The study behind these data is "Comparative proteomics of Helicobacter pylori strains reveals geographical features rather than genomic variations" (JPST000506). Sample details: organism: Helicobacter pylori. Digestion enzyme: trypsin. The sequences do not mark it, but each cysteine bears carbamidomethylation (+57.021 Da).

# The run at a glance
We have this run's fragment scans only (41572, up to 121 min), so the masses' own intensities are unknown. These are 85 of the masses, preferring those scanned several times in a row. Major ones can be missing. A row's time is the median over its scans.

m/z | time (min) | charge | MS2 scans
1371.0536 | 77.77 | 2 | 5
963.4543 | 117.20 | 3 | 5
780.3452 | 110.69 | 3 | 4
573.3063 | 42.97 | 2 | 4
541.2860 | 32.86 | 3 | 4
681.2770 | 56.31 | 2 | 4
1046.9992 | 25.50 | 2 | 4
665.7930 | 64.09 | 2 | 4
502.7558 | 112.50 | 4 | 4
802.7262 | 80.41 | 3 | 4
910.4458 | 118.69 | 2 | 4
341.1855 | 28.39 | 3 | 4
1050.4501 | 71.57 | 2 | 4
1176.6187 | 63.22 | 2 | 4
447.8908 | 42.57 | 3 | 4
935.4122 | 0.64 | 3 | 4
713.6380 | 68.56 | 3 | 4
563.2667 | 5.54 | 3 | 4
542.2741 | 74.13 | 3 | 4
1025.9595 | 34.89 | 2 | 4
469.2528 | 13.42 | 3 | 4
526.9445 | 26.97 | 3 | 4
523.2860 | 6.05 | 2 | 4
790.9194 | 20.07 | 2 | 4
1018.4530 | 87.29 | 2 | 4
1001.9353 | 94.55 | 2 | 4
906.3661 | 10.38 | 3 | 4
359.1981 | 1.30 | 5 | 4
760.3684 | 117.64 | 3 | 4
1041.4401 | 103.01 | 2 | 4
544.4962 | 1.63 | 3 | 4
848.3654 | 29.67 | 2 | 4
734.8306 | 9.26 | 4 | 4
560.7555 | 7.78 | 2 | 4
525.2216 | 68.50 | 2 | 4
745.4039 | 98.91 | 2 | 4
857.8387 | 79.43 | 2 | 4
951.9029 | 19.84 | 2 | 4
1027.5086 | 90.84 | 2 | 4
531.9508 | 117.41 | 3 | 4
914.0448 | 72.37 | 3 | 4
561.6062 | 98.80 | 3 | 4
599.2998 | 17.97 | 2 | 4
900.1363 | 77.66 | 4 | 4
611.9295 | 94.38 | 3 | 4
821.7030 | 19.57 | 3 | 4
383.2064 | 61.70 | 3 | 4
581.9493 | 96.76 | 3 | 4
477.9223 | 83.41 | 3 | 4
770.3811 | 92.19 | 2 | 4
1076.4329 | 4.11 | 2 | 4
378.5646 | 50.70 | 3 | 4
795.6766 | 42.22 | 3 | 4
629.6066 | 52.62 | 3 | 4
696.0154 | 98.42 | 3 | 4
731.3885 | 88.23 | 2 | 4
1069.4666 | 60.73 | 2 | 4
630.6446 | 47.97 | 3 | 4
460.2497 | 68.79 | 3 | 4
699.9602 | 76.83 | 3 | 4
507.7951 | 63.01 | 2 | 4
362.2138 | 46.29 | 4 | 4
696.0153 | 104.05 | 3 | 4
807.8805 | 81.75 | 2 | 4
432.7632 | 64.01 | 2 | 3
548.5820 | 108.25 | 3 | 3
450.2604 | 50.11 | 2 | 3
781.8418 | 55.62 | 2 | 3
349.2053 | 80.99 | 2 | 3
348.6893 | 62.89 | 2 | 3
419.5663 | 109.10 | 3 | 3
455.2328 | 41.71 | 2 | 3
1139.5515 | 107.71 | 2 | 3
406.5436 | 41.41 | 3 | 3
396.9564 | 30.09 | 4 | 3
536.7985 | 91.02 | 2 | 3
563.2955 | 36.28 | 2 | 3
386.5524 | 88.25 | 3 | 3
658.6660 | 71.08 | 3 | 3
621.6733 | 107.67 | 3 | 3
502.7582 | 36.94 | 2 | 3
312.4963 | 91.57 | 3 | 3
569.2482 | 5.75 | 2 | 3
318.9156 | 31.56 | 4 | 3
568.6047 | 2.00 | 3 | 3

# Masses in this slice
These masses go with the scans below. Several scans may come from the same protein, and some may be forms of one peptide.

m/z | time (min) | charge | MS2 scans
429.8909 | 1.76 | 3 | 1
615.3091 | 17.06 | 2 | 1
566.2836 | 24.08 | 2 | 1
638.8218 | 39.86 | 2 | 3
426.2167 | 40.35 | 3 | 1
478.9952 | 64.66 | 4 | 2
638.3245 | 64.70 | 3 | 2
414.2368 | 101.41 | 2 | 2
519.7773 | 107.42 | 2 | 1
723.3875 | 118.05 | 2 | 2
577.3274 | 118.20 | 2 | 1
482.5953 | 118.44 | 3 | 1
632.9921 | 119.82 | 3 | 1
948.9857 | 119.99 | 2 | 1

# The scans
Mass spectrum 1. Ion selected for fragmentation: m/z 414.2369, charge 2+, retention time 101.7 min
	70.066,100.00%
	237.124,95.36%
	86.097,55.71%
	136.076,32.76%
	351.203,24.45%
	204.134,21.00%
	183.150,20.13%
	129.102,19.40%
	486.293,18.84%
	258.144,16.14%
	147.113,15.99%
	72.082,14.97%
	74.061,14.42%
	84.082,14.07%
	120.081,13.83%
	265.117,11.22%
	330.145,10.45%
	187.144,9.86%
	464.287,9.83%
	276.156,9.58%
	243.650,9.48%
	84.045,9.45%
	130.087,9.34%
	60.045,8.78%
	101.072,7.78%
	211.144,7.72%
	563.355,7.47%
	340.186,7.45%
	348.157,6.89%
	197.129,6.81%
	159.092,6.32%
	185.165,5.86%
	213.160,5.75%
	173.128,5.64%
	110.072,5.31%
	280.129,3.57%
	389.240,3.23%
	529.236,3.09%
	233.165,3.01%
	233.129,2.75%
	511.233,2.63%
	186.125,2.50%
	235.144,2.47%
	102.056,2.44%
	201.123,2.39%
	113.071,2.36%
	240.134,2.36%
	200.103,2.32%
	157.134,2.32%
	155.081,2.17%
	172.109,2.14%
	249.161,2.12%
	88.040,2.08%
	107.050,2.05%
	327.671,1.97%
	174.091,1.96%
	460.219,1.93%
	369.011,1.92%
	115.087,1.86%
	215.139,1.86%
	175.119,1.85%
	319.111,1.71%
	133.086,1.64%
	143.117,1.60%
Matches:
#1 TYVIFGK 0.99
Protein: Aspartate 1-decarboxylase (panD, A0A7K1NZQ8)
Peak identities:
mz,ion
237.124,a2
86.097,imm. L/I
136.076,imm. Y
351.203,y3
204.134,y2
129.102,y1-18
147.113,y1
72.082,imm. V
74.061,a1
84.082,imm. K-17
120.081,imm. F
265.117,b2
464.287,y4
130.087,y1-17
563.355,y5
185.165,internal VI-28
213.160,internal VI
186.125,y2-18

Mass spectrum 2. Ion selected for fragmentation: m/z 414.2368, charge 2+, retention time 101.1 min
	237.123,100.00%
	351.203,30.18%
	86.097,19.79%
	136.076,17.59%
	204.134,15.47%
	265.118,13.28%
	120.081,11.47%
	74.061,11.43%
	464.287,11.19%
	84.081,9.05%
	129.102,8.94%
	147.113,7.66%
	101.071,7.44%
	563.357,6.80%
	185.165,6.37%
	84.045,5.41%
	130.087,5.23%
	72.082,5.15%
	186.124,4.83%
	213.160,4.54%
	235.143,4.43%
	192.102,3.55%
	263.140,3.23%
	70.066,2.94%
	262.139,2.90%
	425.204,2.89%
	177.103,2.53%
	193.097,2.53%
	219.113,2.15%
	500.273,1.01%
Same precursor as scan 1. Shared peaks include scan 1's b2, y1, y2, y3, y4 and y5.
Matches:
#1 TYVIFGK 0.99
Protein: Aspartate 1-decarboxylase (panD, A0A7K1NZQ8)
Peak identities:
mz,ion
237.123,a2
351.203,y3
86.097,imm. L/I
136.076,imm. Y
204.134,y2
265.118,b2
120.081,imm. F
74.061,a1
464.287,y4
84.081,imm. K-17
129.102,y1-18
147.113,y1
563.357,y5
185.165,internal VI-28
130.087,y1-17
72.082,imm. V
186.124,y2-18
213.160,internal VI
235.143,internal YV-28
263.140,internal YV

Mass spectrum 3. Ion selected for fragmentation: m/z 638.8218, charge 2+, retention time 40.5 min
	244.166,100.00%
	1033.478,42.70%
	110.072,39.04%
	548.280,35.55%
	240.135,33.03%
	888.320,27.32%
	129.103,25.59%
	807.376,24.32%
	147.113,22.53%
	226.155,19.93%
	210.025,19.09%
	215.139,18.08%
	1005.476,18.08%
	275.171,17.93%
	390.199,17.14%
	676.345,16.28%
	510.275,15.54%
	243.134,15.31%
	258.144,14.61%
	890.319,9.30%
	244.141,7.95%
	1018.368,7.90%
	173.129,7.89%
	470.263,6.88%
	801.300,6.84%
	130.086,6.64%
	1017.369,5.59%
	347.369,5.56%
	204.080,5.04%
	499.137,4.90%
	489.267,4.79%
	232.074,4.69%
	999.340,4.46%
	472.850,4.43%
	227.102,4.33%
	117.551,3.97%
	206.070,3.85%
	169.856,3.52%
Matches:
#1 RLYDQMPEPK 0.99
Protein: NADH-quinone oxidoreductase subunit B (nuoB, O25851)
Peak identities:
mz,ion
244.166,y2
1033.478,b8
548.280,b4
129.103,y1-18
807.376,b6
147.113,y1
226.155,y2-18
1005.476,a8
676.345,b5
470.263,y4
130.086,y1-17
227.102,internal PE

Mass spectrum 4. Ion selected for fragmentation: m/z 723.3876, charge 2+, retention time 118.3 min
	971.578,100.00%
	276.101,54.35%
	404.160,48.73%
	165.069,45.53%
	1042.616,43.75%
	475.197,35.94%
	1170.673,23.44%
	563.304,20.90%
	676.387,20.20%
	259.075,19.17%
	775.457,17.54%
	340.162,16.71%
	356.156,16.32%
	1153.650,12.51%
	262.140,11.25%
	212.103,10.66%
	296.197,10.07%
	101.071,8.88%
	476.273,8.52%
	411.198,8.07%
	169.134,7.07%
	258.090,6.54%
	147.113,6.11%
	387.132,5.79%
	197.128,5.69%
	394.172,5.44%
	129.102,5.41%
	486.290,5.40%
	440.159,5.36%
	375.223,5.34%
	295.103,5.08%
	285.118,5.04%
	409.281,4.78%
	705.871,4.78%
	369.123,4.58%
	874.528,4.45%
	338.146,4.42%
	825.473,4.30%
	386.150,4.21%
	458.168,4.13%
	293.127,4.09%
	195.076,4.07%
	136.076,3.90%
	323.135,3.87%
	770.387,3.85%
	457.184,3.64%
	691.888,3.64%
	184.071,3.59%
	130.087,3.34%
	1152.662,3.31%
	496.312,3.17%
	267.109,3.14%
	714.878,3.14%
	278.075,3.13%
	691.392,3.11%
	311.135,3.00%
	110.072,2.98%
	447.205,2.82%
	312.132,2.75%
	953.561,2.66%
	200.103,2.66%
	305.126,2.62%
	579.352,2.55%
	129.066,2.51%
Matches:
#1 M(ox)QQAPVVLSTLDK 0.99
Protein: NADH-quinone oxidoreductase subunit B (nuoB, O25851)
Peak identities:
mz,ion
971.578,y9
276.101,b2
404.160,b3
1042.616,y10
475.197,b4
1170.673,y11
563.304,y5
676.387,y6
259.075,b2-17
775.457,y7
340.162,b3-64
1153.650,y11-17
262.140,y2
212.103,b2-64
296.197,internal PVV
101.071,imm. Q
476.273,y4
411.198,b4-64
169.134,internal PV-28
258.090,b2-18
147.113,y1
387.132,b3-17
197.128,internal PV
129.102,y1-18
486.290,y9^2+
375.223,y3
409.281,internal PVVL
874.528,y8
386.150,b3-18
458.168,b4-17
770.387,b7
457.184,b4-18
691.888,parent-64^2+ isotope
130.087,y1-17
1152.662,y11-18
496.312,internal PVVLS
714.878,parent-17^2+
691.392,parent-64^2+
447.205,a4
953.561,y9-18
200.103,internal QA

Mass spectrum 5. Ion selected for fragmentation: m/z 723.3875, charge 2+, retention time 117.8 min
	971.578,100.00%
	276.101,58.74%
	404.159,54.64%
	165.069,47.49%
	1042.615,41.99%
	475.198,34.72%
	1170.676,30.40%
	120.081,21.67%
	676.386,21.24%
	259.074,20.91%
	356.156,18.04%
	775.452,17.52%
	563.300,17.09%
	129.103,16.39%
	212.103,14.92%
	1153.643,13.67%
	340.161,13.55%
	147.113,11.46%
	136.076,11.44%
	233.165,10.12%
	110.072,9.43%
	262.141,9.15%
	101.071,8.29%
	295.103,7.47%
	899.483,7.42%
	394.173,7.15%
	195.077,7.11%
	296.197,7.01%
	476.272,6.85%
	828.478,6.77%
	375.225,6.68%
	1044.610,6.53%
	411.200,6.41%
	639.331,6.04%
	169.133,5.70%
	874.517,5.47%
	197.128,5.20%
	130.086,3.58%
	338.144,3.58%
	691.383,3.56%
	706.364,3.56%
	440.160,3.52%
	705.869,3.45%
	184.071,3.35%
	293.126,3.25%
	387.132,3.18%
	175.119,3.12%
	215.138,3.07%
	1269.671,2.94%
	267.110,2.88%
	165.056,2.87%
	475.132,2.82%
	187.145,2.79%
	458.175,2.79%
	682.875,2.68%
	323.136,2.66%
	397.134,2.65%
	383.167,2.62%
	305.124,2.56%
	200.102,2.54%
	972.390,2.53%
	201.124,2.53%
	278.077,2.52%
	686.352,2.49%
The same precursor as scan 4. The peaks in common include scan 4's y4, y5, y6, y7, y8, y9, y10 and y11.
Matches:
#1 M(ox)QQAPVVLSTLDK 0.99
Protein: NADH-quinone oxidoreductase subunit B (nuoB, O25851)
Peak identities:
mz,ion
971.578,y9
276.101,b2
404.159,b3
1042.615,y10
475.198,b4
1170.676,y11
676.386,y6
259.074,b2-17
775.452,y7
563.300,y5
129.103,y1-18
212.103,b2-64
1153.643,y11-17
340.161,b3-64
147.113,y1
262.141,y2
101.071,imm. Q
296.197,internal PVV
476.272,y4
375.225,y3
411.200,b4-64
169.133,internal PV-28
874.517,y8
197.128,internal PV
130.086,y1-17
691.383,parent-64^2+
387.132,b3-17
215.138,internal TL
187.145,internal TL-28
458.175,b4-17
200.102,internal QA
201.124,internal LS

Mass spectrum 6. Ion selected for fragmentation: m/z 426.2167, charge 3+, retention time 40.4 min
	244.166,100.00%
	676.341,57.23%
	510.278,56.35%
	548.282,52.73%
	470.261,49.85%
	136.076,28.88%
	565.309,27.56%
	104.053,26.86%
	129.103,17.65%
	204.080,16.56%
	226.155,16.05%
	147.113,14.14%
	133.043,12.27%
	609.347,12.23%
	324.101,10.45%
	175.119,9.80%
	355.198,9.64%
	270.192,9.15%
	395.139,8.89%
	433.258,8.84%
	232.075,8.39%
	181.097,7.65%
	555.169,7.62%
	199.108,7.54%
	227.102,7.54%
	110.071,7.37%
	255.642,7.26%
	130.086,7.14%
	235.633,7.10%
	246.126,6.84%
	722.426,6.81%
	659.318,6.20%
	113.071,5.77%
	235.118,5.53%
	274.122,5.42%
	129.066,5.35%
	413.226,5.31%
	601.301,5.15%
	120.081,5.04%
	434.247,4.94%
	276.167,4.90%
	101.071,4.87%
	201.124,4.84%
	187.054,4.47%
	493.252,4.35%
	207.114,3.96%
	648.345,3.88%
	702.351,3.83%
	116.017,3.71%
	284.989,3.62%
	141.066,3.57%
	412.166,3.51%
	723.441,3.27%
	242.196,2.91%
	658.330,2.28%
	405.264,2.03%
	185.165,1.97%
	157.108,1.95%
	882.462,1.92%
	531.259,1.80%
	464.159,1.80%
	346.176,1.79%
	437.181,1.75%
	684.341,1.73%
The same neutral mass as scan 3, at another charge and at about the same time. Shared peaks include that scan's b4, b5, y1, y2 and y4.
Matches:
#1 RLYDQMPEPK 0.99
Protein: NADH-quinone oxidoreductase subunit B (nuoB, O25851)
Peak identities:
mz,ion
244.166,y2
676.341,b5
548.282,b4
470.261,y4
136.076,imm. Y
104.053,imm. M
129.103,y1-18
226.155,y2-18
147.113,y1
355.198,y3-18
270.192,b2
433.258,b3
199.108,internal PE-28
227.102,internal PE
130.086,y1-17
235.633,y4^2+
659.318,b5-17
601.301,y5
101.071,imm. Q
648.345,a5
242.196,a2
658.330,b5-18
405.264,a3
531.259,b4-17

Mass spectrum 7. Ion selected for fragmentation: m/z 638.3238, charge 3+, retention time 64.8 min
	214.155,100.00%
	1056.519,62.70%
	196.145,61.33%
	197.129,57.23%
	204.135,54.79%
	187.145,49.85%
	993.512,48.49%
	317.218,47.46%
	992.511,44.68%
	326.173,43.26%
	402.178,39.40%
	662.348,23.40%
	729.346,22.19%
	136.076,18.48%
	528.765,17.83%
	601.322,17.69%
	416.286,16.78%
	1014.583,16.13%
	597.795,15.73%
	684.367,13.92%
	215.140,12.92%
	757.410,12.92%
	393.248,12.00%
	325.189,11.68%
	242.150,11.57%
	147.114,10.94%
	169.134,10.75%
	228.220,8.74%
Matches:
#1 QITIYTHPSDM(ox)GHVIGK 0.99
Protein: RNA-binding protein (BIZ48_06950, A0A0J8H538)
Peak identities:
mz,ion
214.155,a2
1056.519,y10
197.129,internal IT-18
204.135,y2
187.145,internal IT-28
317.218,y3
326.173,b3-17
402.178,internal YTH
729.346,y13^2+
136.076,imm. Y
528.765,y10^2+
416.286,y4
215.140,internal IT
757.410,y7
325.189,b3-18
242.150,b2
147.114,y1

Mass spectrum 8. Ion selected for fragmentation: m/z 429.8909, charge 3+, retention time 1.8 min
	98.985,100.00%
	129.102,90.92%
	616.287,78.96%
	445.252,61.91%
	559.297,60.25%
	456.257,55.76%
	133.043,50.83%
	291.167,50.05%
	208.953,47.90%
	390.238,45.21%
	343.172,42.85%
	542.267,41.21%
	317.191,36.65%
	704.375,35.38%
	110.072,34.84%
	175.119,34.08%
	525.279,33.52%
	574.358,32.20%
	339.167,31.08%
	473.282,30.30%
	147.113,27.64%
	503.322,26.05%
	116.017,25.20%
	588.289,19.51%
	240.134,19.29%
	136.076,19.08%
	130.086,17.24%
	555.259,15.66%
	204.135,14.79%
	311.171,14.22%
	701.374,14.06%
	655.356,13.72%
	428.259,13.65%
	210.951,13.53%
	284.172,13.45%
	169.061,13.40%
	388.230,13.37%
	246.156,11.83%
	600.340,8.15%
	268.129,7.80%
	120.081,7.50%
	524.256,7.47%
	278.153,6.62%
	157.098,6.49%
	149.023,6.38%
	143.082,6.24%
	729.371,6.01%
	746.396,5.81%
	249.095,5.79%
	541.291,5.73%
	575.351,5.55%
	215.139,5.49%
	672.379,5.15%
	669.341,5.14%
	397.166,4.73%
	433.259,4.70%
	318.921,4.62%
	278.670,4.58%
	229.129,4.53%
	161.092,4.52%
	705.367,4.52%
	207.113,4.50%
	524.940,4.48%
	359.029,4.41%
Matches:
#1 RGEICINGAAAR 0.99
Protein: Aspartate 1-decarboxylase (panD, A0A7K1NZQ8)
Peak identities:
mz,ion
616.287,b5
445.252,y5
559.297,y6
456.257,b4
133.043,imm. C(cam)
343.172,b3
542.267,y6-17
317.191,y3
175.119,y1
588.289,a5
701.374,a6
655.356,y7-17
428.259,a4
388.230,y4
246.156,y2
729.371,b6
672.379,y7
229.129,y2-17

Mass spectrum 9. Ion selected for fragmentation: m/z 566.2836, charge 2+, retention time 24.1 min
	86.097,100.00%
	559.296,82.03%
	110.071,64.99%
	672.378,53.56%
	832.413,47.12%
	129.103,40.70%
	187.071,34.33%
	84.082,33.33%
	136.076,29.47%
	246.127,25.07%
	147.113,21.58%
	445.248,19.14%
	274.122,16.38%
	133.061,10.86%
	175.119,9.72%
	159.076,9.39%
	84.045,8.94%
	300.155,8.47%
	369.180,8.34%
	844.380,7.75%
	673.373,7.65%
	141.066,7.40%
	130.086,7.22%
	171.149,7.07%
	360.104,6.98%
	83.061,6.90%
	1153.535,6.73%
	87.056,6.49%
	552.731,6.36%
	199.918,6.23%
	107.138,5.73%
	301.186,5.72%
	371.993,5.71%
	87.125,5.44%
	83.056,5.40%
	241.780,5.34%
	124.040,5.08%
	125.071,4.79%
Compared with scan 8, this peptide measures about 156.10 Da lighter. The peaks in common include that scan's y1, y5, y6 and y7. Shifted by that mass: that scan's b3 to 187.071 (b2 here), b4 to 300.155 (b3 here).
Matches:
#1 GEICINGAAAR 0.99
Protein: Aspartate 1-decarboxylase (panD, A0A7K1NZQ8)
Peak identities:
mz,ion
86.097,imm. L/I
559.296,y6
672.378,y7
832.413,y8
187.071,b2
246.127,internal IC-28
445.248,y5
274.122,internal IC
175.119,y1
159.076,a2
84.045,imm. E-18
300.155,b3
87.056,imm. N

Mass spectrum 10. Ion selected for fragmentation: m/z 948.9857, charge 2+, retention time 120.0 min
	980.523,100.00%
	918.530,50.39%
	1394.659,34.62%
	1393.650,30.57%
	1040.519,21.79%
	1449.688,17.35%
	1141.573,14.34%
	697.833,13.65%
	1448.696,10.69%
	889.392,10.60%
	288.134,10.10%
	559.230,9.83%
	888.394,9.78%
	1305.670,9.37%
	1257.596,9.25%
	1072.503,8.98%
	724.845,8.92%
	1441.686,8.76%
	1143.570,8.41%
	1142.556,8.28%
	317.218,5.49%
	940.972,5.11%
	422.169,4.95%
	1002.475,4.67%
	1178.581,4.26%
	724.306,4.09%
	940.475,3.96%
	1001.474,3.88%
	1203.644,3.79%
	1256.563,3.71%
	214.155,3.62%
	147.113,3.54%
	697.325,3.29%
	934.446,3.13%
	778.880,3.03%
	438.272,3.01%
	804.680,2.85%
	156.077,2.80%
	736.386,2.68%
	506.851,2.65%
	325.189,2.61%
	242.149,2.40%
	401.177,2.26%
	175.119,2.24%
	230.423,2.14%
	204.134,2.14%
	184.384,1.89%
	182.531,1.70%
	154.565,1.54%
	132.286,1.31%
Compared with scan 7, this peptide measures about 15.99 Da lighter. Recurring here: that scan's b2, y1, y2 and y3. Moved by the same mass: scan 7's y10 to 1040.519.
Matches:
#1 QITIYTHPSDMGHVIGK 0.90
Protein: RNA-binding protein (BIZ48_06950, A0A0J8H538)
Peak identities:
mz,ion
1040.519,y10
1441.686,y13
317.218,y3
940.972,parent-17^2+ isotope
940.475,parent-17^2+
214.155,a2
147.113,y1
438.272,b4-18
325.189,b3-18
242.149,b2
204.134,y2

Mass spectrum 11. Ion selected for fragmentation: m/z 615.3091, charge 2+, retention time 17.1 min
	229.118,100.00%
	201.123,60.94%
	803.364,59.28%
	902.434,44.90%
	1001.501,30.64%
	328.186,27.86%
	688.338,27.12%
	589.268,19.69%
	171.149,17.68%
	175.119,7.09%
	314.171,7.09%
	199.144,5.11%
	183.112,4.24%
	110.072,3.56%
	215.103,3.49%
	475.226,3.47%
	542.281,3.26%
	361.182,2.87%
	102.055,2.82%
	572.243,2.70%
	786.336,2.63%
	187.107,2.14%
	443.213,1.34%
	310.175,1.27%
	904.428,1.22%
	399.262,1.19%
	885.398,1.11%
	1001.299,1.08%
Matches:
#1 VEVVDVNNGER 0.99
Protein: Aspartate 1-decarboxylase (panD, A0A7K1NZQ8)
Peak identities:
mz,ion
229.118,b2
201.123,a2
803.364,y7
902.434,y8
1001.501,y9
328.186,b3
688.338,y6
589.268,y5
171.149,internal VV-28
175.119,y1
314.171,internal VVD
199.144,internal VV
215.103,internal VD
475.226,y4
542.281,b5
361.182,y3
102.055,imm. E
572.243,y5-17
786.336,y7-17
187.107,internal VD-28
443.213,internal EVVD
310.175,b3-18
885.398,y8-17

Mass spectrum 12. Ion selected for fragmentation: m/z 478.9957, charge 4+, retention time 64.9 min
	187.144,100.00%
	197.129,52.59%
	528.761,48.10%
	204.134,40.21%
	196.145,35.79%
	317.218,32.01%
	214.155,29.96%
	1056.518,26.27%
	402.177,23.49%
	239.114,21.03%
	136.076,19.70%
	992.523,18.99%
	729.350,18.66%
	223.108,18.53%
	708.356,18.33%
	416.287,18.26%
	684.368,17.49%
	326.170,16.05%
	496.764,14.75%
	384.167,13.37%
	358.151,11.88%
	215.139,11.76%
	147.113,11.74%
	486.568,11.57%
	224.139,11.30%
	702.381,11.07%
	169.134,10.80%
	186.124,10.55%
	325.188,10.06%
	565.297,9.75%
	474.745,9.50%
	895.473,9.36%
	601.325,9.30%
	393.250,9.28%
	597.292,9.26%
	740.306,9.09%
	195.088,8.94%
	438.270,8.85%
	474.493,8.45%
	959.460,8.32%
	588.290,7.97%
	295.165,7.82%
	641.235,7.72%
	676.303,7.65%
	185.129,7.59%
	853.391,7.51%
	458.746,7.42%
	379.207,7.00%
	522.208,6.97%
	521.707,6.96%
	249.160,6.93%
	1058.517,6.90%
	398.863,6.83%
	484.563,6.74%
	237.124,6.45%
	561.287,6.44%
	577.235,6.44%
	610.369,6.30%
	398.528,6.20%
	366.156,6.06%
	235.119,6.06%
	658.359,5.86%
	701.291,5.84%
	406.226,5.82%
The same neutral mass as scan 7, at another charge and at about the same time. Recurring here: that scan's y1, y2, y3, y4, y10, y10^2+ and y13^2+.
Matches:
#1 QITIYTHPSDM(ox)GHVIGK 0.99
Protein: RNA-binding protein (BIZ48_06950, A0A0J8H538)
Peak identities:
mz,ion
187.144,internal IT-28
197.129,internal IT-18
528.761,y10^2+
204.134,y2
317.218,y3
214.155,a2
1056.518,y10
402.177,internal YTH
239.114,internal TH
136.076,imm. Y
992.523,y10-64
729.350,y13^2+
416.287,y4
326.170,b3-17
496.764,y10-64^2+
384.167,internal YTH-18
215.139,internal IT
147.113,y1
486.568,y13^3+
224.139,b2-18
702.381,b6-18
186.124,y2-18
325.188,b3-18
474.745,parent-17^4+
597.292,y11^2+
195.088,internal GH
438.270,b4-18
474.493,parent-18^4+
959.460,y9
588.290,y11-18^2+
641.235,internal PSDM(ox)GH
379.207,y7^2+
398.863,y11^3+ isotope
610.369,y6
398.528,y11^3+
235.119,internal HP

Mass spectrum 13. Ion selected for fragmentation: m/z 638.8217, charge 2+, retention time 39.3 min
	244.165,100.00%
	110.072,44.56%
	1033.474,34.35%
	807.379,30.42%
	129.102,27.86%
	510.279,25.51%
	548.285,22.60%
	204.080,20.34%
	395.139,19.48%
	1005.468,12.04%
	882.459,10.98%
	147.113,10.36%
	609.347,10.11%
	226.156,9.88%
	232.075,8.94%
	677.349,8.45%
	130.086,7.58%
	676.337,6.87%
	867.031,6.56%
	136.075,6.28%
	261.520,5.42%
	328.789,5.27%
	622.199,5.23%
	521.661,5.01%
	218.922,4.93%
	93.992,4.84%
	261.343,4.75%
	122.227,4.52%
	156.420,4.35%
The same precursor as scan 3. Shared peaks include that scan's b4, b5, b6, b8, y1 and y2.
Matches:
#1 RLYDQMPEPK 0.99
Protein: NADH-quinone oxidoreductase subunit B (nuoB, O25851)
Peak identities:
mz,ion
244.165,y2
1033.474,b8
807.379,b6
129.102,y1-18
548.285,b4
147.113,y1
226.156,y2-18
130.086,y1-17
676.337,b5
136.075,imm. Y

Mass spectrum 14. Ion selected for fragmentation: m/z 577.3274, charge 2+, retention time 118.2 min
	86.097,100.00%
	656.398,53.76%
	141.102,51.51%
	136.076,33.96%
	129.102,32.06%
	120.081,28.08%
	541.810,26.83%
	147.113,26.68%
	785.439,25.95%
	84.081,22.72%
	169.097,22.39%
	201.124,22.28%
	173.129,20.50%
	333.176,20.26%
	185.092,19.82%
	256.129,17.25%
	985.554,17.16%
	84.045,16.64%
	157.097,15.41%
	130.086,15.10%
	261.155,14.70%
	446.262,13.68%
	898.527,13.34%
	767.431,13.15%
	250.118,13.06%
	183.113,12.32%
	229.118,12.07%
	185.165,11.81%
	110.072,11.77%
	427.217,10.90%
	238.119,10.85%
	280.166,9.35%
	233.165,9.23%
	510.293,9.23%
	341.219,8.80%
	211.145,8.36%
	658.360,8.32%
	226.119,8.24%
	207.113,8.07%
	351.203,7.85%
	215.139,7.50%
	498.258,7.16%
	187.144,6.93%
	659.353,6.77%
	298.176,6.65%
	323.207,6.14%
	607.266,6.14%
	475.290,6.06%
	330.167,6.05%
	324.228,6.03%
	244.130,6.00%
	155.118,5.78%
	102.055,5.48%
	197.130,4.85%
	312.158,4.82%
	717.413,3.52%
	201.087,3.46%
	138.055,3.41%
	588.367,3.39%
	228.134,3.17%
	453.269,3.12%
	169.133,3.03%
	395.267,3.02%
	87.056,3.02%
Matches:
#1 APSIEPLIADK 0.99
Protein: site-specific DNA-methyltransferase (adenine-specific) (F7218_03095, A0A7K1NZM0)
Peak identities:
mz,ion
86.097,imm. L/I
656.398,y6
141.102,a2
129.102,y1-18
541.810,y10^2+
147.113,y1
785.439,y7
84.081,imm. K-17
169.097,b2
201.124,internal SI
173.129,internal SI-28
333.176,y3
185.092,internal PS
256.129,b3
985.554,y9
84.045,imm. E-18
157.097,internal PS-28
130.086,y1-17
446.262,y4
898.527,y8
767.431,y7-18
183.113,internal SI-18
427.217,internal PSIE
238.119,b3-18
280.166,internal PSI-18
510.293,internal PLIAD
211.145,internal PL
351.203,b4-18
498.258,b5
298.176,internal PSI
330.167,internal SIE
324.228,internal PLI
244.130,y2-18
102.055,imm. E
312.158,internal SIE-18
228.134,a3
453.269,internal IEPL
395.267,internal PLIA

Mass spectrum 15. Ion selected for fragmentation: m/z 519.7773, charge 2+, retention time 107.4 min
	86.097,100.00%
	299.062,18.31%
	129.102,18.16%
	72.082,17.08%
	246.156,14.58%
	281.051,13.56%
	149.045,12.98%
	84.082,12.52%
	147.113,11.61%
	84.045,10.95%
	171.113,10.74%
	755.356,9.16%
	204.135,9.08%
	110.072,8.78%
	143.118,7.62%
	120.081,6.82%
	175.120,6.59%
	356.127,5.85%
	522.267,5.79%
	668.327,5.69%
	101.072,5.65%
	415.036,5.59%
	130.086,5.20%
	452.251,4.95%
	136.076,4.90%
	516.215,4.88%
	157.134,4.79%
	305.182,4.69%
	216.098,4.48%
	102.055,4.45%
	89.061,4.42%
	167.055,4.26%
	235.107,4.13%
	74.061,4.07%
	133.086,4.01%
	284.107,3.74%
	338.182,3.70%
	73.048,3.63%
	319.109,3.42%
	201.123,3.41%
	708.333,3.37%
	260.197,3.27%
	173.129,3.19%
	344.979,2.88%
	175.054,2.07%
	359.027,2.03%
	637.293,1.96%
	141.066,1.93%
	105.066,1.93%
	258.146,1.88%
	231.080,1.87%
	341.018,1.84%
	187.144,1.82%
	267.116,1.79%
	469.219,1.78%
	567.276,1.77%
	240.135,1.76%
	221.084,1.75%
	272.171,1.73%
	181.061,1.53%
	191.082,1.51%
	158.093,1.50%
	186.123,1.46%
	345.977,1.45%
Matches:
#1 IGLSTDFTGK 0.99
Protein: site-specific DNA-methyltransferase (adenine-specific) (F7218_03095, A0A7K1NZM0)
Peak identities:
mz,ion
86.097,imm. L/I
129.102,y1-18
84.082,imm. K-17
147.113,y1
171.113,b2
755.356,y7
204.135,y2
143.118,a2
120.081,imm. F
668.327,y6
130.086,y1-17
452.251,y4
305.182,y3
74.061,imm. T
201.123,internal LS
173.129,internal LS-28
258.146,internal GLS
567.276,y5
240.135,internal GLS-18
186.123,y2-18

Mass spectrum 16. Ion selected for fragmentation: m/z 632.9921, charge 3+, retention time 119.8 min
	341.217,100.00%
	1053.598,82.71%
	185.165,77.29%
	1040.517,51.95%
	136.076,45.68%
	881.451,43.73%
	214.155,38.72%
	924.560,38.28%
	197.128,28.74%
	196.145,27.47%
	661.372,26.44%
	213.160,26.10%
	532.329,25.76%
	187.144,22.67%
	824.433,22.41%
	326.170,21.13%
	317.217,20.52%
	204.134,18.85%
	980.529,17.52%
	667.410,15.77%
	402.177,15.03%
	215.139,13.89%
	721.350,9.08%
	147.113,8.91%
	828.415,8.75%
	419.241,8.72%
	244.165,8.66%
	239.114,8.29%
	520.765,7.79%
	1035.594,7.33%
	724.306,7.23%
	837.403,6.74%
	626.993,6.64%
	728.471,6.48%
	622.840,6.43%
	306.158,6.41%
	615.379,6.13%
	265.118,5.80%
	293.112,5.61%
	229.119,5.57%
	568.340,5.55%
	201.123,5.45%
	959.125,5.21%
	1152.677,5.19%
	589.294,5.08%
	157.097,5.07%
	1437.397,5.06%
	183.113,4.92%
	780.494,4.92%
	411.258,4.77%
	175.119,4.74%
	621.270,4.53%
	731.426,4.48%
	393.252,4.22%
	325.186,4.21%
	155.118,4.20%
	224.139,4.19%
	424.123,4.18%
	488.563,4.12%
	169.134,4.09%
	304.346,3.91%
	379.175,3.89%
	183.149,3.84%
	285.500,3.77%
The same neutral mass as scan 10, at another charge and at about the same time. The peaks in common include scan 10's y1, y2, y3 and y10.
Matches:
#1 QITIYTHPSDMGHVIGK 0.90
Protein: RNA-binding protein (BIZ48_06950, A0A0J8H538)
Peak identities:
mz,ion
1040.517,y10
136.076,imm. Y
214.155,a2
326.170,b3-17
317.217,y3
204.134,y2
402.177,internal YTH
721.350,y13^2+
147.113,y1
828.415,y15^2+
520.765,y10^2+
626.993,parent-18^3+
589.294,y11^2+
325.186,b3-18
224.139,b2-18
Likely interfering peptide: IVEGSLVNIPPK, 2+, precursor 633.38. Ions: b2 213.160, y2 244.165, y3 341.217, y6 667.410, y7 780.494, y10 1053.598

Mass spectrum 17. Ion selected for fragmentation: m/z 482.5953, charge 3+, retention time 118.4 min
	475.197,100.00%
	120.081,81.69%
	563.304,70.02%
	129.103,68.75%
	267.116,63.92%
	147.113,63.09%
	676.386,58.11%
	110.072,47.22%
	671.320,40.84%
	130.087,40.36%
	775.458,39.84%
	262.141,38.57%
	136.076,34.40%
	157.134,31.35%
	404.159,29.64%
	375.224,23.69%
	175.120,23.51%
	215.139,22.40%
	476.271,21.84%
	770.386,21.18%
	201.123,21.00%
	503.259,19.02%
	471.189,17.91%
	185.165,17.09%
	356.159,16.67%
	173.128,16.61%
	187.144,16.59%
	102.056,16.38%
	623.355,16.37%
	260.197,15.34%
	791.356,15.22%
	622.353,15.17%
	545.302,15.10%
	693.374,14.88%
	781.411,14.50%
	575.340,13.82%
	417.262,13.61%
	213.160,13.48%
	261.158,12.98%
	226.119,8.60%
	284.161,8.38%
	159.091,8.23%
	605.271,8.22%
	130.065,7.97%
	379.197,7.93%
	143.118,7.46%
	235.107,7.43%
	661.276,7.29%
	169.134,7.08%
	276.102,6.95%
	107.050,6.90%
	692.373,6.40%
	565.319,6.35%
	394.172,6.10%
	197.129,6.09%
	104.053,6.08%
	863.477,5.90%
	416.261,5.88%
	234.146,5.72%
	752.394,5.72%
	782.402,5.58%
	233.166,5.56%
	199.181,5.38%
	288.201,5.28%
The same neutral mass as scan 4, in a different charge state and at about the same time. Shared peaks include that scan's b7, y1, y2, y3, y4, y5, y6 and y7.
Matches:
#1 M(ox)QQAPVVLSTLDK 0.99
Protein: NADH-quinone oxidoreductase subunit B (nuoB, O25851)
Peak identities:
mz,ion
475.197,b4
563.304,y5
129.103,y1-18
147.113,y1
676.386,y6
671.320,b6
130.087,y1-17
775.458,y7
262.141,y2
404.159,b3
375.224,y3
215.139,internal TL
476.271,y4
770.386,b7
201.123,internal LS
185.165,internal VL-28
173.128,internal LS-28
187.144,internal TL-28
545.302,y5-18
213.160,internal VL
169.134,internal PV-28
276.102,b2
197.129,internal PV
104.053,imm. M

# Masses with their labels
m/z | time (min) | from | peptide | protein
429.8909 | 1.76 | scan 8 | RGEICINGAAAR | panD
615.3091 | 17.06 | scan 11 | VEVVDVNNGER | panD
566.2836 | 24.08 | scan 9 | GEICINGAAAR | panD
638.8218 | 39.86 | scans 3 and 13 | RLYDQMPEPK | nuoB
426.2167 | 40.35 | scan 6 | RLYDQMPEPK | nuoB
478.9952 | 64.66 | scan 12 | QITIYTHPSDM(ox)GHVIGK | RNA-binding protein (A0A0J8H538)
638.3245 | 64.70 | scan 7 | QITIYTHPSDM(ox)GHVIGK | RNA-binding protein (A0A0J8H538)
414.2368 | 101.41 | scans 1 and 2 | TYVIFGK | panD
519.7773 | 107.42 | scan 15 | IGLSTDFTGK | site-specific DNA-methyltransferase (adenine-specific) (A0A7K1NZM0)
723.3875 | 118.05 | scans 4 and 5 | M(ox)QQAPVVLSTLDK | nuoB
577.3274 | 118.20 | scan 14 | APSIEPLIADK | site-specific DNA-methyltransferase (adenine-specific) (A0A7K1NZM0)
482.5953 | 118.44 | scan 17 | M(ox)QQAPVVLSTLDK | nuoB
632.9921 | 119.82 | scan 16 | QITIYTHPSDMGHVIGK | RNA-binding protein (A0A0J8H538)
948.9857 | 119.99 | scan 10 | QITIYTHPSDMGHVIGK | RNA-binding protein (A0A0J8H538)

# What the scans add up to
- Scans 1, 2, 8, 9 and 11: 4 peptides of Aspartate 1-decarboxylase (panD, A0A7K1NZQ8). These scans cover residues 44-54, 57-63 and 65-76 of its 116 residues.
- Scans 3, 4, 5, 6, 13 and 17: 2 peptides of NADH-quinone oxidoreductase subunit B (nuoB, O25851). These scans cover residues 1-13 and 80-89 of its 159 residues.
- Scans 14 and 15: 2 peptides of site-specific DNA-methyltransferase (adenine-specific) (F7218_03095, A0A7K1NZM0). These scans cover residues 4-14 and 336-345 of its 678 residues.